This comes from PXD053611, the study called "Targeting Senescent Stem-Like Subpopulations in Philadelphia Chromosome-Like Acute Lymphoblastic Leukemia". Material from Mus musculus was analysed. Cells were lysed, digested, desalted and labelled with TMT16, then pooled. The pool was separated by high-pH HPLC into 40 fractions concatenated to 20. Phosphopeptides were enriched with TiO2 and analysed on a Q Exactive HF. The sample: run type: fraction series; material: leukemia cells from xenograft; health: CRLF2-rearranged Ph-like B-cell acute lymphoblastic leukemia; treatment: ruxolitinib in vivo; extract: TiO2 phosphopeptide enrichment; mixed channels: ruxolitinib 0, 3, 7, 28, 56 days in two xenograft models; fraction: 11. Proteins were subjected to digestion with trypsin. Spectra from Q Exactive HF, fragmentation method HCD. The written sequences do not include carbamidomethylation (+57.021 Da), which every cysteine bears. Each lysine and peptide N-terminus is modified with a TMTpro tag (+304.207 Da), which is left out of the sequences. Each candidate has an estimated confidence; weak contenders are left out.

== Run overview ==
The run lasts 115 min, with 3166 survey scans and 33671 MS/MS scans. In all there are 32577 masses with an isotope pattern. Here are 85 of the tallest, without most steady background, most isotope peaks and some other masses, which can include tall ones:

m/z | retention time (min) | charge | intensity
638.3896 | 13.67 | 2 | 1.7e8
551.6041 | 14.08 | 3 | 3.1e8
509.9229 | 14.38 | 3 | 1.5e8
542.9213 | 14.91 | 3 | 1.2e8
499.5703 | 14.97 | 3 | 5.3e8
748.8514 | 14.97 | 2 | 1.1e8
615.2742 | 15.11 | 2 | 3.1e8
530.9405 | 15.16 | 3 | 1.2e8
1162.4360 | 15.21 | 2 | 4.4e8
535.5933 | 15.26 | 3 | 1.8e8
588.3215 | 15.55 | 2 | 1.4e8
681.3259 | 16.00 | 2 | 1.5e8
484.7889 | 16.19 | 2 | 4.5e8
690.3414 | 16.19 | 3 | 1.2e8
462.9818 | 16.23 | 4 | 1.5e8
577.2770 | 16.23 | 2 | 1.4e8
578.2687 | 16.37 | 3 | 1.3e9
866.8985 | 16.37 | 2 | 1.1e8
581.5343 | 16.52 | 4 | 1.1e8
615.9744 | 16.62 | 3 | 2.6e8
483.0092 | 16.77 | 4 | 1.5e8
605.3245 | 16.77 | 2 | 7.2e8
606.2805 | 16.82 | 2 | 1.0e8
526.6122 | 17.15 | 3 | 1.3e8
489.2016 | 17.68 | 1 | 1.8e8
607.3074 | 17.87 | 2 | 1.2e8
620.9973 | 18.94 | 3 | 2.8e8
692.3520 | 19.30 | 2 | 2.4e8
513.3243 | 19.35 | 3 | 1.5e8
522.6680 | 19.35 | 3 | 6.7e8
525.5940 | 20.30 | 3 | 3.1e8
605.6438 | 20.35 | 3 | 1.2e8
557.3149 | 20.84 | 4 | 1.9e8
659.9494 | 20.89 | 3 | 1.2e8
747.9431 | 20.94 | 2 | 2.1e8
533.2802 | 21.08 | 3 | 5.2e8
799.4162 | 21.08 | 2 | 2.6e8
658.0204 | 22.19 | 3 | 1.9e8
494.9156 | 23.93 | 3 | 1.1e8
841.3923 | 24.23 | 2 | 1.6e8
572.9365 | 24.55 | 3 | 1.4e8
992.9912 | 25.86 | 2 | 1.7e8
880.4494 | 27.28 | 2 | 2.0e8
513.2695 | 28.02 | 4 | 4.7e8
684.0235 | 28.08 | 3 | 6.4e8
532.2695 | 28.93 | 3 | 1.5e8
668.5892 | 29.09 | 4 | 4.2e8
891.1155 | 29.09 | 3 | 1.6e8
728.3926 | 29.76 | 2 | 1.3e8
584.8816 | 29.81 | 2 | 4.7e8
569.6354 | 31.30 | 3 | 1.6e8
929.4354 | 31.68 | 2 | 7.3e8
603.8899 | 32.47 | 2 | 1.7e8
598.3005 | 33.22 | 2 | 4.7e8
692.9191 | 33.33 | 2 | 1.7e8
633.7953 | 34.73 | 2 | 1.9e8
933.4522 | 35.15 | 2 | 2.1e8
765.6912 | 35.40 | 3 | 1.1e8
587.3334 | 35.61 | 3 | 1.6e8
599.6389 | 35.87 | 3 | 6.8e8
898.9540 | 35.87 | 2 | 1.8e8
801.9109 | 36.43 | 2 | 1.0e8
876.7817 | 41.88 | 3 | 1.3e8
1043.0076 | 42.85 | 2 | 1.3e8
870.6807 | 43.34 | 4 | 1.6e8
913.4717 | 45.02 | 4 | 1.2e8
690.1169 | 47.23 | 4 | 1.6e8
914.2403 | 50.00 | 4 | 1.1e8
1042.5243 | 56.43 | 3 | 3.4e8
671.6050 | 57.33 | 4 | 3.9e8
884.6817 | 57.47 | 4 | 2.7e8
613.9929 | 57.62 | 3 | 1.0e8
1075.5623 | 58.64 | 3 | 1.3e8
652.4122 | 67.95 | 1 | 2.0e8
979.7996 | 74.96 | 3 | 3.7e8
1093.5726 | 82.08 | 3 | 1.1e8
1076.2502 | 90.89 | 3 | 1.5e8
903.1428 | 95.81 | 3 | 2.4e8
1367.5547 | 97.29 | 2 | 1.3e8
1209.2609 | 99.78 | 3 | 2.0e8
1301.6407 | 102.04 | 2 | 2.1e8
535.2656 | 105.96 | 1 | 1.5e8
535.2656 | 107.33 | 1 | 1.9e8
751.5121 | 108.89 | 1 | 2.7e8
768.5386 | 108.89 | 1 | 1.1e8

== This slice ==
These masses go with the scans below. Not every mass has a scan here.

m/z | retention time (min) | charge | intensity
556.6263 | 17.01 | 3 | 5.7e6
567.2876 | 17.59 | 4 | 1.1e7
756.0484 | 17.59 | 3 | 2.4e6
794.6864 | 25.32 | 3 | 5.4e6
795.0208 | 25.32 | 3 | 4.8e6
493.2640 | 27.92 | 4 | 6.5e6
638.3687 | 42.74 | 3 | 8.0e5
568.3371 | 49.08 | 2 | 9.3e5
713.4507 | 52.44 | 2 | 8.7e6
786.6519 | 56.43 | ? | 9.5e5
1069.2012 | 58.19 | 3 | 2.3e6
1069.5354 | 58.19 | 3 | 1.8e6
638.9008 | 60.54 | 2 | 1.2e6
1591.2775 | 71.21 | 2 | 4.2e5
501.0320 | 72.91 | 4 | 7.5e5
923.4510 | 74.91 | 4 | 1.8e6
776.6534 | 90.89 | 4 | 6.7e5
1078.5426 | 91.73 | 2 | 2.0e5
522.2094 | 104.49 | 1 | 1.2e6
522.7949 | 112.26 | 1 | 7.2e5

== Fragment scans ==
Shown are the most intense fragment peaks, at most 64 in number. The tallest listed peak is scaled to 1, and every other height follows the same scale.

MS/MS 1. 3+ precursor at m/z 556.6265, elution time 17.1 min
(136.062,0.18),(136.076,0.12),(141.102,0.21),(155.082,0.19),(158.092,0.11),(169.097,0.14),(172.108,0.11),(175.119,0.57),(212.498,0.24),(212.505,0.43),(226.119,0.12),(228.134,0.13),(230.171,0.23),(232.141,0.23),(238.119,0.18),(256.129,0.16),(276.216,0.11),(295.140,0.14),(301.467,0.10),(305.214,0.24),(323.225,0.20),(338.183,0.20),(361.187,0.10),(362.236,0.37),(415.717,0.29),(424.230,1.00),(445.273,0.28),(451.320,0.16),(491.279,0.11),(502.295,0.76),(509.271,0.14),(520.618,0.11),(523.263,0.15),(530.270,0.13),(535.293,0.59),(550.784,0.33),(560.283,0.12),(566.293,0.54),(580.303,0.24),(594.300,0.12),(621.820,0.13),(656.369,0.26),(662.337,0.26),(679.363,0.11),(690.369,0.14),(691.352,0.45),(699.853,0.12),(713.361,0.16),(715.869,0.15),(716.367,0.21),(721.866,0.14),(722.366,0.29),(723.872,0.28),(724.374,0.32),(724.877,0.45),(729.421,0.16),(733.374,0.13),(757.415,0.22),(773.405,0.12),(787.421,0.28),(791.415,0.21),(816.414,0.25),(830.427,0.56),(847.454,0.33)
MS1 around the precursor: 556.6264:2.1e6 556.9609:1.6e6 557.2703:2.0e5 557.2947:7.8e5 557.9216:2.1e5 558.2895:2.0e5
Fragment assignments:
y1 +R	175.119
y2 +G	232.141
y6	679.363
y8 +PA	847.454
y8^2+	424.230
y12^2+	580.303
b1 +G	362.236
b2 +M[Oxidation]	509.271
b3 +G	566.293
y1-NH3	158.092
y6-NH3	662.337
y7-NH3	733.374
y8-NH3	830.427
y8-NH3^2+	415.717
b2-CH4SO	445.273
b3-CH4SO	502.295
b5-CH4SO	656.369
b6-CH4SO	757.415
precursor-CH4SO^3+	535.293
int(PAG)	226.119
int(PGT-H2O)	238.119
int(PGT)	256.129
immonium Y	136.076
whole tag	305.214
Matches: {"GM[Oxidation]GPGTPAGYGR[Methyl]GR": 0.85}

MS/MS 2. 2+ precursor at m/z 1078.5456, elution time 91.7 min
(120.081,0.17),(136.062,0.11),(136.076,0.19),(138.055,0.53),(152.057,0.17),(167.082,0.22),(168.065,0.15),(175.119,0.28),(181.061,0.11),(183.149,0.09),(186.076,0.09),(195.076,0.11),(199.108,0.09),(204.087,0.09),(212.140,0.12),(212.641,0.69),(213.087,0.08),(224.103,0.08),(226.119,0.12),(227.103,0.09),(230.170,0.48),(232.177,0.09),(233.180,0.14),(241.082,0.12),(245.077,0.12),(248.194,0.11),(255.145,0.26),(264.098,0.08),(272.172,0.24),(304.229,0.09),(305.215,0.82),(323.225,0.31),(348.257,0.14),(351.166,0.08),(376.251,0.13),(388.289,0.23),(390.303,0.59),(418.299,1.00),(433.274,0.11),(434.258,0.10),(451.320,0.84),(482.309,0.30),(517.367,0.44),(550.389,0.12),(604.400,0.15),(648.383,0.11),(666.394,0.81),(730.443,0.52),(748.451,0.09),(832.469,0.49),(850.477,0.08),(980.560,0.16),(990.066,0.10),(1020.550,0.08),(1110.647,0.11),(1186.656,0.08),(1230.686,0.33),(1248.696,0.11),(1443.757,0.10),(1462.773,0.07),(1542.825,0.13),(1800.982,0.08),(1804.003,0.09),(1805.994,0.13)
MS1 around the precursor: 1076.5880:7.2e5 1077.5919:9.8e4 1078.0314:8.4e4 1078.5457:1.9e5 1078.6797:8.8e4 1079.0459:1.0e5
Fragment assignments:
y1 +R	175.119
y2 +P	272.172
y4 +PL	482.309
y6 +PS	666.394
b1 +I	418.299
b2 +V	517.367
b3 +S	604.400
y2-NH3	255.145
y6-H2O	648.383
y8-H3PO4	832.469
y12-H3PO4	1230.686
b5-H3PO4	730.443
b7-H2O	1020.550
a1	390.303
whole tag	305.215
Matches: {"IVSGS[Phospho]PISTPS[Phospho]PSPLPR": 0.65, "IVSGS[Phospho]PIST[Phospho]PSPSPLPR": 0.20, "IVSGS[Phospho]PIS[Phospho]TPSPSPLPR": 0.10}
Localization is not certain.

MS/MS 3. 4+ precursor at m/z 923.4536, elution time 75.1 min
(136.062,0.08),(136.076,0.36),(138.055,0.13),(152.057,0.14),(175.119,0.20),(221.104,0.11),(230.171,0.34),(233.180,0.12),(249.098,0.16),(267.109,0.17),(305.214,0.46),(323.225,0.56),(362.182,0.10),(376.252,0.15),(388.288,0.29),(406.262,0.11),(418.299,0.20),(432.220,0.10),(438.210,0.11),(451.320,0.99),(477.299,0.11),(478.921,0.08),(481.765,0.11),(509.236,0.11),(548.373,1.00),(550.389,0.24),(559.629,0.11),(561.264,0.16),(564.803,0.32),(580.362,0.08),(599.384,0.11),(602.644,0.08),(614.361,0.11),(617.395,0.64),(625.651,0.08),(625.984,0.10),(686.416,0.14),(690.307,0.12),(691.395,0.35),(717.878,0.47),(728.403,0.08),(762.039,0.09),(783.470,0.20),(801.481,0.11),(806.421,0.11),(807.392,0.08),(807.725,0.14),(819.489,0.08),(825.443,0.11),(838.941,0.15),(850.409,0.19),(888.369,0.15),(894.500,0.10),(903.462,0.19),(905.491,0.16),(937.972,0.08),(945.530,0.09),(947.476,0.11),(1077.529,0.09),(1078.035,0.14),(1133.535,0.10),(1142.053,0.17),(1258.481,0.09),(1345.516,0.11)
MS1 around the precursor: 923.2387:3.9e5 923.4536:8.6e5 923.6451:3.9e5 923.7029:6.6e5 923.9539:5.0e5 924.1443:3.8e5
Fragment assignments: no ion series assigned
Matches: no confident match

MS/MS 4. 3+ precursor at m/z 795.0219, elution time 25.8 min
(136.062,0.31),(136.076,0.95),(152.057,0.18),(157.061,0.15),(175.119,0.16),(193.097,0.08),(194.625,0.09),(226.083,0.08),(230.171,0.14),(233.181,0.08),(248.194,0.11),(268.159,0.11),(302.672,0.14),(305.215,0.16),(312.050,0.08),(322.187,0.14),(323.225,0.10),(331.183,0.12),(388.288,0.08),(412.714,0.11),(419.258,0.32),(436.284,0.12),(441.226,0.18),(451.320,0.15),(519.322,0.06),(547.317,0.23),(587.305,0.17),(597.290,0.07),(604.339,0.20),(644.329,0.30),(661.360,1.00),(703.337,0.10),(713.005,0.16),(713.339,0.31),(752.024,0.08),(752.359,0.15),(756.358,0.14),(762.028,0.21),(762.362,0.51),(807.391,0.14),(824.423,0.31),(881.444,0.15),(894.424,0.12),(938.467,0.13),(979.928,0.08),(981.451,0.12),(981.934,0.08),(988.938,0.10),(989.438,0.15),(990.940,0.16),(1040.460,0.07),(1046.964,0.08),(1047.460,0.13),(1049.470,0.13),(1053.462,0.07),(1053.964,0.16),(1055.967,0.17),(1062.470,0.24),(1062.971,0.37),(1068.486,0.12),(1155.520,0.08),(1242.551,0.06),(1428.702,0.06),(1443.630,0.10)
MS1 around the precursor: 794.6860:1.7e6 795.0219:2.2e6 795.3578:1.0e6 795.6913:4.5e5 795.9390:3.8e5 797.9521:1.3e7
Fragment assignments:
y2 +RF	322.187
y4^2+ +GR	268.159
b1 +N	419.258
b2 +Q	547.317
b3 +G	604.339
b4 +G	661.360
b5 +Y	824.423
b6 +G	881.444
b7 +G	938.467
y5-H3PO4^2+	302.672
y6-H3PO4^2+	331.183
y7-H3PO4^2+	412.714
b3-NH3	587.305
b4-NH3	644.329
b5-NH3	807.391
b13-NH3	1443.630
a2	519.322
precursor-H3PO4^3+	762.028
immonium Y	136.076
whole tag	305.215
precursor-H3PO4^3+ isotope	762.362
Matches: {"NQGGYGGSSSSSSYGS[Phospho]GRRF with an M+1 precursor": 0.35, "NQGGYGGSSSSSS[Phospho]YGSGRRF with an M+1 precursor": 0.10, "NQGGYGGSSSSS[Phospho]SYGSGRRF with an M+1 precursor": 0.10, "NQGGYGGSSSS[Phospho]SSYGSGRRF with an M+1 precursor": 0.10}
Localization is not certain.

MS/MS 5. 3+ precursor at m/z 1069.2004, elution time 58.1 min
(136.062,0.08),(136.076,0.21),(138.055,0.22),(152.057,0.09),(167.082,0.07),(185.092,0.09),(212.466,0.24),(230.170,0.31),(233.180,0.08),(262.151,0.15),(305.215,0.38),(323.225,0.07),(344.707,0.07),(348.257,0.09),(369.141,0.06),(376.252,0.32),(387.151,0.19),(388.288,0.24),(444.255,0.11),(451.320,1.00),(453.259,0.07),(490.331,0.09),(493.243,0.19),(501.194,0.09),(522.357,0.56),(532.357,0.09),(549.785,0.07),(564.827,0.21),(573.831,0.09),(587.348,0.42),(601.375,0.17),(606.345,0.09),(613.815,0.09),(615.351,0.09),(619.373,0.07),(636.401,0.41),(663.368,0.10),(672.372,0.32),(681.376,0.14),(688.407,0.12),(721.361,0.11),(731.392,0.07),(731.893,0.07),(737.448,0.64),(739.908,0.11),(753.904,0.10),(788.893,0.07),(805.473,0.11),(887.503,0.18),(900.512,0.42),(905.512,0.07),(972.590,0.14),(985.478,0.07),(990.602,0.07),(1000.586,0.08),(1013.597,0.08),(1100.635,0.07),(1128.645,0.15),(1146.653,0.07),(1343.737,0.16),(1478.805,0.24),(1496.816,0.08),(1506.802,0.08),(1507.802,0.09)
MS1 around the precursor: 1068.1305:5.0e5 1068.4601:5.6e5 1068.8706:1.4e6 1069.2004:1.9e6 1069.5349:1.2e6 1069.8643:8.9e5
Fragment assignments:
y1 +K	451.320
y2 +A	522.357
y3 +N	636.401
y4 +T	737.448
y5 +Y	900.512
y6 +L	1013.597
y7 +S	1100.635
b1 +A	376.252
b2 +R	532.357
b6	985.478
b6^2+	493.243
b7^2+ +L	549.785
b8^2+ +Q	613.815
b10^2+ +TN	721.361
y3-NH3	619.373
b3-H3PO4	601.375
b4-H3PO4	688.407
b4-H3PO4^2+	344.707
b6-H3PO4	887.503
b6-H3PO4^2+	444.255
b7-H3PO4	1000.586
b8-H3PO4	1128.645
b8-H3PO4^2+	564.827
b9-H3PO4^2+	615.351
b10-H3PO4	1343.737
b10-H3PO4^2+	672.372
b11-H3PO4	1506.802
b11-H3PO4^2+	753.904
a1	348.257
int(PS-H2O)	167.082
int(PS)	185.092
int(PSSD)	387.151
int(PSSDN)	501.194
immonium Y	136.076
whole tag	305.215
b11-H3PO4 isotope	1507.802
Matches: {"ARS[Phospho]SAQLQTNYPSSDNSLYTNAK with an M+1 precursor": 0.95}

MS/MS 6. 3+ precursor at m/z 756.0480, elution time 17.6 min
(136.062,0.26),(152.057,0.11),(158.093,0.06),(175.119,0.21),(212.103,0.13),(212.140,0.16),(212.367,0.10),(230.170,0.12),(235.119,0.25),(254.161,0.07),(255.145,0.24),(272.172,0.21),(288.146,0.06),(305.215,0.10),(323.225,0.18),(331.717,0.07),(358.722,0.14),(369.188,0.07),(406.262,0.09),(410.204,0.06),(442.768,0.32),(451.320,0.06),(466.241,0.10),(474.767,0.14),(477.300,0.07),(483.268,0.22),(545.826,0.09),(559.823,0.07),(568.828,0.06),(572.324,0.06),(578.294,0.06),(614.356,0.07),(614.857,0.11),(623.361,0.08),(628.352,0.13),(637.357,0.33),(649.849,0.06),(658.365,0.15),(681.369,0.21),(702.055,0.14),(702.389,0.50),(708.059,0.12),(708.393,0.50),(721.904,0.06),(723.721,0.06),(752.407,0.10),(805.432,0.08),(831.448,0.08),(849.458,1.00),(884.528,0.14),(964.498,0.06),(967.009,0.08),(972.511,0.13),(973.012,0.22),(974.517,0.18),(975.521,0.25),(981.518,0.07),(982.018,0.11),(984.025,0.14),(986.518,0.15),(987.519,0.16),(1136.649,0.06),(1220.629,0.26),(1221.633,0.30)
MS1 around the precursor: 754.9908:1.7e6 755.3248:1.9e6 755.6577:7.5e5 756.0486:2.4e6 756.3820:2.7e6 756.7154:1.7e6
Fragment assignments:
y1 +R	175.119
y2 +P	272.172
y4 +PN	483.268
y6 +PT	681.369
y7 +A	752.407
y8 +P	849.458
y9 +H	986.518
y11 +PH	1220.629
b1 +T	406.262
b2 +A	477.300
y1-NH3	158.093
y2-H2O	254.161
y2-NH3	255.145
y3-NH3	369.188
y4-NH3	466.241
y8-H2O	831.448
b6-H3PO4^2+	474.767
int(PTPN)	410.204
int(PAPTPN)	578.294
whole tag	305.215
y9 isotope	987.519
y11 isotope	1221.633
Matches: {"TAM[Oxidation]RVS[Phospho]PHHPAPTPNPR": 0.99}

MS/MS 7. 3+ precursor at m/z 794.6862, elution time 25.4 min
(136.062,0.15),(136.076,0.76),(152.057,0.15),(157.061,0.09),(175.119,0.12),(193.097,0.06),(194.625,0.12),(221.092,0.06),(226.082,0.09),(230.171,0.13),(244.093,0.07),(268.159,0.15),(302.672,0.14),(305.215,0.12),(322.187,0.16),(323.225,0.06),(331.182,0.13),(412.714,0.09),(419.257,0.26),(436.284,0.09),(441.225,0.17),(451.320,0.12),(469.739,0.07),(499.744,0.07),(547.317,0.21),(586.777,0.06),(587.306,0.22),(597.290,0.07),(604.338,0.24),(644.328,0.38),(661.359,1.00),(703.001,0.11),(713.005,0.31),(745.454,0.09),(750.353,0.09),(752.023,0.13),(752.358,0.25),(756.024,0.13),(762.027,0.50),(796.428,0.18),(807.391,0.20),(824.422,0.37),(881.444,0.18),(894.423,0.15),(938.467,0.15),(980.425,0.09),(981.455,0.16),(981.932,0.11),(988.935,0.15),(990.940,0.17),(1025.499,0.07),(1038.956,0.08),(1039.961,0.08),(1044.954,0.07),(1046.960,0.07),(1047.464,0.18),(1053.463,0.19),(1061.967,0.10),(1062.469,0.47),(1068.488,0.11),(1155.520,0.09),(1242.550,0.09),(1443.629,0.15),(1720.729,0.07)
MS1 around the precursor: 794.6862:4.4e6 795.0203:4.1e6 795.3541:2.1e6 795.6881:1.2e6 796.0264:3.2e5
Fragment assignments:
y2 +RF	322.187
y4^2+ +GR	268.159
b1 +N	419.257
b2 +Q	547.317
b3 +G	604.338
b4 +G	661.359
b5 +Y	824.422
b6 +G	881.444
b7 +G	938.467
b8 +S	1025.499
y5-H3PO4^2+	302.672
y6-H3PO4^2+	331.182
y7-H3PO4^2+	412.714
y9-H3PO4^2+	499.744
y11-H3PO4^2+	586.777
b3-NH3	587.306
b4-NH3	644.328
b5-NH3	807.391
b13-NH3	1443.629
a5	796.428
precursor-H3PO4^3+	762.027
int(GY-CO)	193.097
int(GY)	221.092
immonium Y	136.076
whole tag	305.215
Matches: {"NQGGYGGSSSSSSYGS[Phospho]GRRF": 0.50, "NQGGYGGSSSSSS[Phospho]YGSGRRF": 0.20, "NQGGYGGSSSSS[Phospho]SYGSGRRF": 0.20}
Localization is not certain.

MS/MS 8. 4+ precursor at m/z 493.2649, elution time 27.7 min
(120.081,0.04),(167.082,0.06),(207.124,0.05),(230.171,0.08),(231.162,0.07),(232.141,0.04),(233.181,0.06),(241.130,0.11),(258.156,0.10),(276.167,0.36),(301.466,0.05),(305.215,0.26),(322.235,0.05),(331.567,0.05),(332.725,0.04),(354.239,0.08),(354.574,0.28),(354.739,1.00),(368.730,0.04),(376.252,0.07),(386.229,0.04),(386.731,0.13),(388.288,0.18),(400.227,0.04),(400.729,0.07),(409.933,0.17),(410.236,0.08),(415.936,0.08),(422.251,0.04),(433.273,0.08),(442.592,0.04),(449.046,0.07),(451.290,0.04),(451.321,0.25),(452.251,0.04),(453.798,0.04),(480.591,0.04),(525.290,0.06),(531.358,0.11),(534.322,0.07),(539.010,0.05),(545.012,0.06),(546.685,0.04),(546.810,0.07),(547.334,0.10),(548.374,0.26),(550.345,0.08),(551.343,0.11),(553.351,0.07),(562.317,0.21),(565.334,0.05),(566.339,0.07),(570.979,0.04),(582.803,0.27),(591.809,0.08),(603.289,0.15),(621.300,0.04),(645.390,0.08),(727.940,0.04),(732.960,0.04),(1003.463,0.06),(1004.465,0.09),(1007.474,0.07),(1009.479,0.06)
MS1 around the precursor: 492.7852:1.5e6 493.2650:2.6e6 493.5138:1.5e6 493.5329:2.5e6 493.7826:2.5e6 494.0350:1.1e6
Fragment assignments:
y1 +K	451.321
y3^2+ +TR	354.739
b1 +A	376.252
b2 +G	433.273
b3 +E	562.317
b5^2+ +TR	410.236
b7-H3PO4^2+	525.290
b8-H3PO4^2+	582.803
a3	534.322
immonium F	120.081
whole tag	305.215
Matches: {"AGETRFT[Phospho]DTRK": 0.90, "AGET[Phospho]RFTDTRK": 0.05}
Localization is not certain.

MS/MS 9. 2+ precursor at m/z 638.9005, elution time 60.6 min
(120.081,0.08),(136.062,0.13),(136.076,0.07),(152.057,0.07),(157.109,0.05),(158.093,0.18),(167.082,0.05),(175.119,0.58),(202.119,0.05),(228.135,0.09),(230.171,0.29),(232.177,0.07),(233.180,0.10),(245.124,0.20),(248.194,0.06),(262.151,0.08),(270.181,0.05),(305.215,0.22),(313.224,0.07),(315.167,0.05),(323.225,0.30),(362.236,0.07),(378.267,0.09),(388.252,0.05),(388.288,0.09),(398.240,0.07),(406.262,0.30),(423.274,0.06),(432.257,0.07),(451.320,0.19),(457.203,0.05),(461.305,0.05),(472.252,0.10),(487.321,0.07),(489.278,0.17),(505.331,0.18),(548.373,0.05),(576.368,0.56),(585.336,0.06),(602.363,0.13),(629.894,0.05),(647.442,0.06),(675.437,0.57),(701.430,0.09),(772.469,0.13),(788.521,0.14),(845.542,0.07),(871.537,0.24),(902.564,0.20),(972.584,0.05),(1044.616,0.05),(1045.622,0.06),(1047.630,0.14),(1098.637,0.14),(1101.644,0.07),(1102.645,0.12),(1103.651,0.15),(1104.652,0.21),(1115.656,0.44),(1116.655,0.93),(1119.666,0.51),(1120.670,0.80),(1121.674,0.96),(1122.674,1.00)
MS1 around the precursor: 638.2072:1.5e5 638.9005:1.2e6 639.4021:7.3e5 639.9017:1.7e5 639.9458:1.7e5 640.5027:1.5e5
Fragment assignments:
y1 +R	175.119
y2 +S	262.151
y4 +GI	432.257
y5 +G	489.278
y6 +I	602.363
y7 +V	701.430
y8 +A	772.469
y9 +V	871.537
b1 +T	406.262
b2 +V	505.331
b3 +A	576.368
b4 +V	675.437
b5 +I	788.521
b6 +G	845.542
b7 +G	902.564
y1-H2O	157.109
y1-NH3	158.093
y2-NH3	245.124
y5-NH3	472.252
y6-NH3	585.336
b2-H2O	487.321
a1	378.267
a3	548.373
a4	647.442
precursor-H2O^2+	629.894
int(IGG)	228.135
int(VAV)	270.181
int(GGIS)	315.167
whole tag	305.215
Matches: {"TVAVIGGISR": 0.99}

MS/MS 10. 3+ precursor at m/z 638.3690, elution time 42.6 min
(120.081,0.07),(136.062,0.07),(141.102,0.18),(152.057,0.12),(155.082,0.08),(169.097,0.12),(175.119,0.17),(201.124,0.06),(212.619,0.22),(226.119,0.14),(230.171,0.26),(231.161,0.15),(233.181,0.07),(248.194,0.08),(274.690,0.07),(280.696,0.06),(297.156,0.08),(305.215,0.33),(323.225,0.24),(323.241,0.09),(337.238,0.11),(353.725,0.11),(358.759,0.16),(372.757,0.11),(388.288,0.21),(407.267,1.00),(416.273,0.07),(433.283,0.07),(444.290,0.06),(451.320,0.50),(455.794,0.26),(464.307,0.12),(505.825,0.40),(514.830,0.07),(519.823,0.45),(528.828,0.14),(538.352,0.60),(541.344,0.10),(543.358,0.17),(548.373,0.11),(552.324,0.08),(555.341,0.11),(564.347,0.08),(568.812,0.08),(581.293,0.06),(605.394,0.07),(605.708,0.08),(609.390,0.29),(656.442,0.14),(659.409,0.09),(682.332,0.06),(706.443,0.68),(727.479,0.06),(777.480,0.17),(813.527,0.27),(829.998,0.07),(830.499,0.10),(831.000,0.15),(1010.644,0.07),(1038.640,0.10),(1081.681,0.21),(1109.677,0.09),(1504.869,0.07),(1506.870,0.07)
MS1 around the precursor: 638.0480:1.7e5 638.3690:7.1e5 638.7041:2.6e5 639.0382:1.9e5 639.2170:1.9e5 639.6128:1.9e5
Fragment assignments:
y1 +K	451.320
y2 +S	538.352
y3 +A	609.390
y4 +P	706.443
y4^2+	353.725
y5 +A	777.480
b1^2+ +R	231.161
b2^2+ +V	280.696
b3^2+ +I	337.238
b4^2+ +A	372.757
b7^2+ +S[Phospho]PQ	568.812
b2-NH3	543.358
b3-NH3	656.442
b4-NH3	727.479
b5-H3PO4	813.527
b5-H3PO4^2+	407.267
b6-H3PO4^2+	455.794
b7-H3PO4	1038.640
b7-H3PO4^2+	519.823
b8-H3PO4	1109.677
b8-H3PO4^2+	555.341
precursor-H3PO4^3+	605.708
int(AP-CO)	141.102
int(AP)	169.097
int(PQ)	226.119
int(PQA)	297.156
whole tag	305.215
Matches: {"RVIAS[Phospho]PQAPASK": 0.99}

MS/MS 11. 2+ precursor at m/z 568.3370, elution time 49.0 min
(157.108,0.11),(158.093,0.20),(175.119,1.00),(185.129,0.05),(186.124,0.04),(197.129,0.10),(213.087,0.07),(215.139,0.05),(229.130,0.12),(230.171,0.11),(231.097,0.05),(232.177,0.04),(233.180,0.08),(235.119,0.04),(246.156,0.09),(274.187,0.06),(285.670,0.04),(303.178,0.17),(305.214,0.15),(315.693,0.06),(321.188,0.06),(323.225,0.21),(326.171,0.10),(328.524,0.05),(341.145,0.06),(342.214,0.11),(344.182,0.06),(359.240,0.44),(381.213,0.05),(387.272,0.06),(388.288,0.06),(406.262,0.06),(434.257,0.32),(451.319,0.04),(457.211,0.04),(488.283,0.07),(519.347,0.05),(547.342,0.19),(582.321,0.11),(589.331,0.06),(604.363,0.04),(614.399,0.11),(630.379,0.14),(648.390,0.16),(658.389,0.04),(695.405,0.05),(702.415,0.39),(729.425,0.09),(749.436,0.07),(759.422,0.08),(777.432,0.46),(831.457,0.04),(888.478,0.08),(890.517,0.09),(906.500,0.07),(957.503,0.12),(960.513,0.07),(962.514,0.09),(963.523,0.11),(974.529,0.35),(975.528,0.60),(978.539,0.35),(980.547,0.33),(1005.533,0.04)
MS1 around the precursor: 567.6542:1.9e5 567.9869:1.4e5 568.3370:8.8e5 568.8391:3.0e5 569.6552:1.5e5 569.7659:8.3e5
Fragment assignments:
y1 +R	175.119
y2 +A	246.156
y3 +L	359.240
y4 +E	488.283
y5 +T	589.331
y6 +L	702.415
b1 +E	434.257
b2 +L	547.342
b3 +T	648.390
b4 +E	777.432
b5 +L	890.517
y1-H2O	157.108
y1-NH3	158.093
y2-NH3	229.130
y3-NH3	342.214
b3-H2O	630.379
b4-H2O	759.422
a1	406.262
a2	519.347
a4	749.436
int(LA)	185.129
int(LT-H2O)	197.129
int(TE-H2O)	213.087
int(LT)	215.139
int(TE)	231.097
int(LTE-H2O)	326.171
int(LTE)	344.182
whole tag	305.214
Matches: {"ELTELAR": 0.99}

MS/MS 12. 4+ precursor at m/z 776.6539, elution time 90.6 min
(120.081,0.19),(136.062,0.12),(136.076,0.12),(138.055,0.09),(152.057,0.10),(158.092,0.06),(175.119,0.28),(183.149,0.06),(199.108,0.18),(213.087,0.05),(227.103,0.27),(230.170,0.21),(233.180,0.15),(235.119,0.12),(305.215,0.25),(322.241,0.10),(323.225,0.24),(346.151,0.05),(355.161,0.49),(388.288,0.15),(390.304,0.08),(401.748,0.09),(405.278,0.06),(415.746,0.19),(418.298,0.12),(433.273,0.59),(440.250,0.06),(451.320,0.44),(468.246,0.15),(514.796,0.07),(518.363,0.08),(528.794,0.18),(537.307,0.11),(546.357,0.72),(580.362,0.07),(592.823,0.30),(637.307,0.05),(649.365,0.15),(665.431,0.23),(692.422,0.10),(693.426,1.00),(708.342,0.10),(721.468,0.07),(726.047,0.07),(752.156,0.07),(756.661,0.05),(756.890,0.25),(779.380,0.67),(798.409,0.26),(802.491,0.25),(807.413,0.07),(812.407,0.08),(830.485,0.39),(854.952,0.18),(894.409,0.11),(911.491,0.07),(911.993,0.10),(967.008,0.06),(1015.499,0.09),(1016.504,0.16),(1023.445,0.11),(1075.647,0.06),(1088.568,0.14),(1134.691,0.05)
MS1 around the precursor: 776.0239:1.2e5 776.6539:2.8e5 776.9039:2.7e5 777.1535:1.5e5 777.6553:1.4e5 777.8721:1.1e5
Fragment assignments:
y1 +R	175.119
y5	637.307
y6 +A	708.342
y7 +A	779.380
y8 +D	894.409
y9 +E	1023.445
y11^2+ +GK	756.890
b1 +Q	433.273
b2 +L	546.357
b3 +F	693.426
b4 +H	830.485
b4^2+	415.746
b6^2+ +PE	528.794
b7^2+ +Q	592.823
b8^2+ +L	649.365
y1-NH3	158.092
y12-H3PO4^2+	798.409
y13-H3PO4^2+	854.952
y14-H3PO4^2+	911.491
y15-H2O^2+	1015.499
y17-H3PO4^2+	1088.568
a1	405.278
a2	518.363
a3	665.431
a4	802.491
precursor-H3PO4^4+	752.156
int(PE-CO)	199.108
int(PE)	227.103
int(HP)	235.119
int(PEQ)	355.161
int(PEQL)	468.246
immonium F	120.081
immonium Y	136.076
whole tag	305.215
y14-H3PO4^2+ isotope	911.993
Matches: {"QLFHPEQLIT[Phospho]GKEDAANNYAR": 0.99}

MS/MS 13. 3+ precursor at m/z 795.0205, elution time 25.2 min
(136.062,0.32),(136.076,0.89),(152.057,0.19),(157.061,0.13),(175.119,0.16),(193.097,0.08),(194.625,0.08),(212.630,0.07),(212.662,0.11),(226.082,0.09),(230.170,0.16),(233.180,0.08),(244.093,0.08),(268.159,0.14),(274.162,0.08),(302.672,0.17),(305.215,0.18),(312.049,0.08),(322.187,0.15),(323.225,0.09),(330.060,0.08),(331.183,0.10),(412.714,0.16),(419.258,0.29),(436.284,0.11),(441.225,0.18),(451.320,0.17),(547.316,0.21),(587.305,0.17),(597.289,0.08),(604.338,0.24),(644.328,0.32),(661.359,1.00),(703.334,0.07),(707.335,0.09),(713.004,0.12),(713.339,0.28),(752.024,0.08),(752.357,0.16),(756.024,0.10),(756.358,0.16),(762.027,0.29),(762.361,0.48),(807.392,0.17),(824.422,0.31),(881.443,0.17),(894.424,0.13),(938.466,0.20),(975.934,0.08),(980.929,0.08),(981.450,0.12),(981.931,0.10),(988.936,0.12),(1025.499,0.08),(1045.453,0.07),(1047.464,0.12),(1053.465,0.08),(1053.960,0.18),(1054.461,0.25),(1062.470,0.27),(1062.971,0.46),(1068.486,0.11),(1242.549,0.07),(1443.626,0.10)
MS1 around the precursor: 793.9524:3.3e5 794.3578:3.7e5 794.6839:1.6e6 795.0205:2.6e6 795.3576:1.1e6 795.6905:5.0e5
Fragment assignments:
y2 +RF	322.187
y4^2+ +GR	268.159
b1 +N	419.258
b2 +Q	547.316
b3 +G	604.338
b4 +G	661.359
b5 +Y	824.422
b6 +G	881.443
b7 +G	938.466
b8 +S	1025.499
y5-H3PO4^2+	302.672
y6-H3PO4^2+	331.183
y7-H3PO4^2+	412.714
b3-NH3	587.305
b4-NH3	644.328
b5-NH3	807.392
b13-NH3	1443.626
precursor-H3PO4^3+	762.027
immonium Y	136.076
whole tag	305.215
precursor-H3PO4^3+ isotope	762.361
Matches: {"NQGGYGGSSSSSSYGS[Phospho]GRRF with an M+1 precursor": 0.35, "NQGGYGGSSSSSS[Phospho]YGSGRRF with an M+1 precursor": 0.15, "NQGGYGGSSSSS[Phospho]SYGSGRRF with an M+1 precursor": 0.10, "NQGGYGGSSSS[Phospho]SSYGSGRRF with an M+1 precursor": 0.10}
Localization is not certain.

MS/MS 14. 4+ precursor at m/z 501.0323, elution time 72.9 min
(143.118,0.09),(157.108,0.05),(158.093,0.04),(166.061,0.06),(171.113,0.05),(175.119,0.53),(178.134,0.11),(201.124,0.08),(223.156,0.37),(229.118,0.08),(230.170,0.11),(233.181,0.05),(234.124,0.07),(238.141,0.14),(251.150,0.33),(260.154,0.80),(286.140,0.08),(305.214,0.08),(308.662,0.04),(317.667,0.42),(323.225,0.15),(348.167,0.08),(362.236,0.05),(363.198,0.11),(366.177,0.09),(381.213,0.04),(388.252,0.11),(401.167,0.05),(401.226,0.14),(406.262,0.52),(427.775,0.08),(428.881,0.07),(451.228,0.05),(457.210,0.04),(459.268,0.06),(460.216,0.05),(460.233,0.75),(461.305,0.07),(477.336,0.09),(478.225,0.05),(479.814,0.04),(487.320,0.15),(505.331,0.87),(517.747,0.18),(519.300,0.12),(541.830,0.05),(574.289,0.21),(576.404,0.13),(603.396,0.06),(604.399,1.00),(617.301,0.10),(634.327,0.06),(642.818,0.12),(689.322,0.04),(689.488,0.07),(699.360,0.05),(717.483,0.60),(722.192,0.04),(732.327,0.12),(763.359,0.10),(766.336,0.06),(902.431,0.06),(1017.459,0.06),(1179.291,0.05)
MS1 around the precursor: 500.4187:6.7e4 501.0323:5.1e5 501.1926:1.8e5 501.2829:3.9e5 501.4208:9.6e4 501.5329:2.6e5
Fragment assignments:
y1 +R	175.119
y4 +TSR	519.300
y4^2+	260.154
y5 +D	634.327
y5^2+	317.667
y8^2+ +GLD	460.233
y9^2+ +D	517.747
y10^2+ +I	574.289
y11^2+ +H	642.818
y11^3+	428.881
y12^2+ +L	699.360
b1 +T	406.262
b2 +V	505.331
b3 +V	604.399
b4 +L	717.483
b5^2+ +H	427.775
b7^2+ +ID	541.830
y1-H2O	157.108
y1-NH3	158.093
y3-NH3	401.226
y4-H2O^2+	251.150
y5-NH3	617.301
y5-H2O^2+	308.662
y6-NH3	732.327
y6-H2O^2+	366.177
y8-NH3	902.431
y8-H2O^2+	451.228
y9-NH3	1017.459
b2-H2O	487.320
a2	477.336
a3	576.404
a4	689.488
int(GL-CO)	143.118
int(GL)	171.113
int(ID-CO)	201.124
int(ID)	229.118
int(IDG)	286.140
int(DGLD)	401.167
int(DTSR)	460.216
whole tag	305.214
Matches: {"TVVLHIDGLDDTSRR": 0.99}

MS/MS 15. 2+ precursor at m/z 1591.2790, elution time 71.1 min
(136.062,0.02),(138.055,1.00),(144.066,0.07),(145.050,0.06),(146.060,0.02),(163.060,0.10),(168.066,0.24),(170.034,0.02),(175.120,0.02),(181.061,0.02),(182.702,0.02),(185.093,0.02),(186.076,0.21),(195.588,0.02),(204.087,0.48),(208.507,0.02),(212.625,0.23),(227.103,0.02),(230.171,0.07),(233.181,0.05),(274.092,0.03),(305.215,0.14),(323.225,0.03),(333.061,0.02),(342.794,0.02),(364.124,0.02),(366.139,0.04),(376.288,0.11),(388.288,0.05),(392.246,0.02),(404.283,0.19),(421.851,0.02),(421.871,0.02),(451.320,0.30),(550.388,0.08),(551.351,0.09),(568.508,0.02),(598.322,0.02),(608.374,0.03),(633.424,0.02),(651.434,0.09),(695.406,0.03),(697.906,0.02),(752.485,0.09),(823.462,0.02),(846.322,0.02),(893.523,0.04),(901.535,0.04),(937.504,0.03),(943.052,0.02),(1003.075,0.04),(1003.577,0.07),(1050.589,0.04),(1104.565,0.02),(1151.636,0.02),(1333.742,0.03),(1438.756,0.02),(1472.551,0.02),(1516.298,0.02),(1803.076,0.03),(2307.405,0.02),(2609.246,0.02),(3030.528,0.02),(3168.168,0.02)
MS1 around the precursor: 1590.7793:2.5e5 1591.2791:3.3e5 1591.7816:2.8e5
Fragment assignments:
y1 +K	451.320
y2 +V	550.388
y3 +T	651.434
y4 +T	752.485
b1 +V	404.283
b2 +F	551.351
b3 +G	608.374
b4 +S	695.406
b5 +Q	823.462
b6 +N	937.504
b7 +L	1050.589
b8 +T	1151.636
y3-H2O	633.424
b10-H2O	1333.742
a1	376.288
ox HexNAc fragment	138.055
ox HexNAc fragment	144.066
ox HexNAc-2H2O	168.066
ox HexNAc-H2O	186.076
ox HexNAc	204.087
ox HexHexNAc	366.139
Y0^2+	901.535
Y1^2+	1003.075
whole tag	305.215
Y1^2+ isotope	1003.577
Matches: {"VFGSQN[Glycan:HexNAc2Hex6]LTTVK with an M+1 precursor": 0.90}

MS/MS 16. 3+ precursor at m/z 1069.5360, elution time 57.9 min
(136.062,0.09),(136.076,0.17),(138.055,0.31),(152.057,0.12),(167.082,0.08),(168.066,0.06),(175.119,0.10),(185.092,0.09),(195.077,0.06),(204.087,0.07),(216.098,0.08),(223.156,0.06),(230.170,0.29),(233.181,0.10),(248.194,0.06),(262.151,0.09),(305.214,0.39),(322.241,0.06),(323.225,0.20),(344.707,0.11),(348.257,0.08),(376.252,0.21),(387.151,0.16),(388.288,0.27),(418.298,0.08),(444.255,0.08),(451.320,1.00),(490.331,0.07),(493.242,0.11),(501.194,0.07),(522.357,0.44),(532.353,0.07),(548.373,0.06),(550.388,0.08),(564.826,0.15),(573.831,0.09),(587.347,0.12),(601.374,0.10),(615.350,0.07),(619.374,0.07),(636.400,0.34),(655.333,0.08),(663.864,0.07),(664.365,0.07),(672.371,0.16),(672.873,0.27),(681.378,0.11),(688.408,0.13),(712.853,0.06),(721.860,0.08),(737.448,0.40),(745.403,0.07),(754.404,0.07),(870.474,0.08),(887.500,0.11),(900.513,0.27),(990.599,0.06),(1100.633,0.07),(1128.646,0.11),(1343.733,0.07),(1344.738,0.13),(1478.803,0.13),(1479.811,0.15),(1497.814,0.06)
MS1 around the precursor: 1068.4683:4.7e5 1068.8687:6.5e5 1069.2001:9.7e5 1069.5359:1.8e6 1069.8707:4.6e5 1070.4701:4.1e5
Fragment assignments:
y1 +K	451.320
y2 +A	522.357
y3 +N	636.400
y4 +T	737.448
y5 +Y	900.513
y7 +SL	1100.633
b1 +A	376.252
b2 +R	532.353
b6^2+	493.242
y3-NH3	619.374
b3-H3PO4	601.374
b4-H3PO4	688.408
b4-H3PO4^2+	344.707
b6-H3PO4	887.500
b6-H3PO4^2+	444.255
b8-H3PO4	1128.646
b8-H3PO4^2+	564.826
b9-H3PO4^2+	615.350
b9-H2O^2+	655.333
b10-H3PO4	1343.733
b10-H3PO4^2+	672.371
b10-NH3^2+	712.853
a1	348.257
int(PS-H2O)	167.082
int(PS)	185.092
int(TN)	216.098
int(PSSD)	387.151
int(PSSDN)	501.194
immonium Y	136.076
whole tag	305.214
b10-H3PO4^2+ isotope	672.873
b10-H3PO4 isotope	1344.738
Matches: {"ARS[Phospho]SAQLQTNYPSSDNSLYTNAK with an M+2 precursor": 0.95, "ARSS[Phospho]AQLQTNYPSSDNSLYTNAK with an M+2 precursor": 0.05}
Localization is not certain.

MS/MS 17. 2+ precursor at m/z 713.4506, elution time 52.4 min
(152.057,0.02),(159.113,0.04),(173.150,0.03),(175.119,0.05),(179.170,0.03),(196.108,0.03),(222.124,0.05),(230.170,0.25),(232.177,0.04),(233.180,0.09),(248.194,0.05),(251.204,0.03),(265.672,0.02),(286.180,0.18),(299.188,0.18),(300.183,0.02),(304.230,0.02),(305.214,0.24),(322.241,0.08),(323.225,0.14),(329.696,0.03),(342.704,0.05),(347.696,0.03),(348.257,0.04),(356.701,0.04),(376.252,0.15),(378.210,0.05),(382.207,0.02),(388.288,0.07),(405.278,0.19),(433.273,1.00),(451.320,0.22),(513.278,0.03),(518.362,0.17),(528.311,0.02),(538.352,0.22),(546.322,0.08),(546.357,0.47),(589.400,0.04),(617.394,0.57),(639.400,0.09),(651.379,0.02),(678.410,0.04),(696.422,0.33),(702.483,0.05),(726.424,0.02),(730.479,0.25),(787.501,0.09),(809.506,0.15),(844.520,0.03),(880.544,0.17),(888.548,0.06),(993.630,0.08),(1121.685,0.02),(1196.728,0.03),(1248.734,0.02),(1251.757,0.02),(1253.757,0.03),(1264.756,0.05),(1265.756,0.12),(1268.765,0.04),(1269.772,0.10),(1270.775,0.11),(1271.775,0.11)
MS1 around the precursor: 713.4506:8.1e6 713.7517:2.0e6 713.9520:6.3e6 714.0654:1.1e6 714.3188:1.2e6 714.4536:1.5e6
Fragment assignments:
y1 +K	451.320
y2 +S	538.352
y3 +T	639.400
y4 +G	696.422
y5 +L	809.506
y6 +A	880.544
y7 +I	993.630
b1 +Q	433.273
b2 +I	546.357
b3 +A	617.394
b4 +L	730.479
b5 +G	787.501
b6 +T	888.548
y4-H2O	678.410
a1	405.278
a2	518.362
a3	589.400
a4	702.483
whole tag	305.214
Matches: {"QIALGTSK": 0.99}

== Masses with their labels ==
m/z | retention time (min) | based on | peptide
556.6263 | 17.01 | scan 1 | GM[Oxidation]GPGTPAGYGR[Methyl]GR
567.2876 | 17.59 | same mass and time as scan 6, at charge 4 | TAM[Oxidation]RVS[Phospho]PHHPAPTPNPR
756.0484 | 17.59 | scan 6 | TAM[Oxidation]RVS[Phospho]PHHPAPTPNPR
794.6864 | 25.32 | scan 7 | NQGGYGGSSSSSSYGS[Phospho]GRRF (site uncertain)
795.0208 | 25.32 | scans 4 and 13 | NQGGYGGSSSSSSYGS[Phospho]GRRF with an M+1 precursor (only a guess)
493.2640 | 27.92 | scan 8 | AGETRFT[Phospho]DTRK (site uncertain)
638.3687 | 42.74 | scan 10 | RVIAS[Phospho]PQAPASK
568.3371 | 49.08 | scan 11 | ELTELAR
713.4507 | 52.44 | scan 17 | QIALGTSK
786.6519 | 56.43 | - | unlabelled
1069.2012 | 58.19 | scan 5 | ARS[Phospho]SAQLQTNYPSSDNSLYTNAK with an M+1 precursor
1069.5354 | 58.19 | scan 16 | ARS[Phospho]SAQLQTNYPSSDNSLYTNAK with an M+2 precursor (site uncertain)
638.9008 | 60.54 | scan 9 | TVAVIGGISR
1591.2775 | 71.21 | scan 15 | VFGSQN[Glycan:HexNAc2Hex6]LTTVK with an M+1 precursor
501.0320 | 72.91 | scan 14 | TVVLHIDGLDDTSRR
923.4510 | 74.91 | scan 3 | unlabelled
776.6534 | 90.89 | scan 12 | QLFHPEQLIT[Phospho]GKEDAANNYAR
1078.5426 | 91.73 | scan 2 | IVSGS[Phospho]PISTPS[Phospho]PSPLPR (site uncertain)
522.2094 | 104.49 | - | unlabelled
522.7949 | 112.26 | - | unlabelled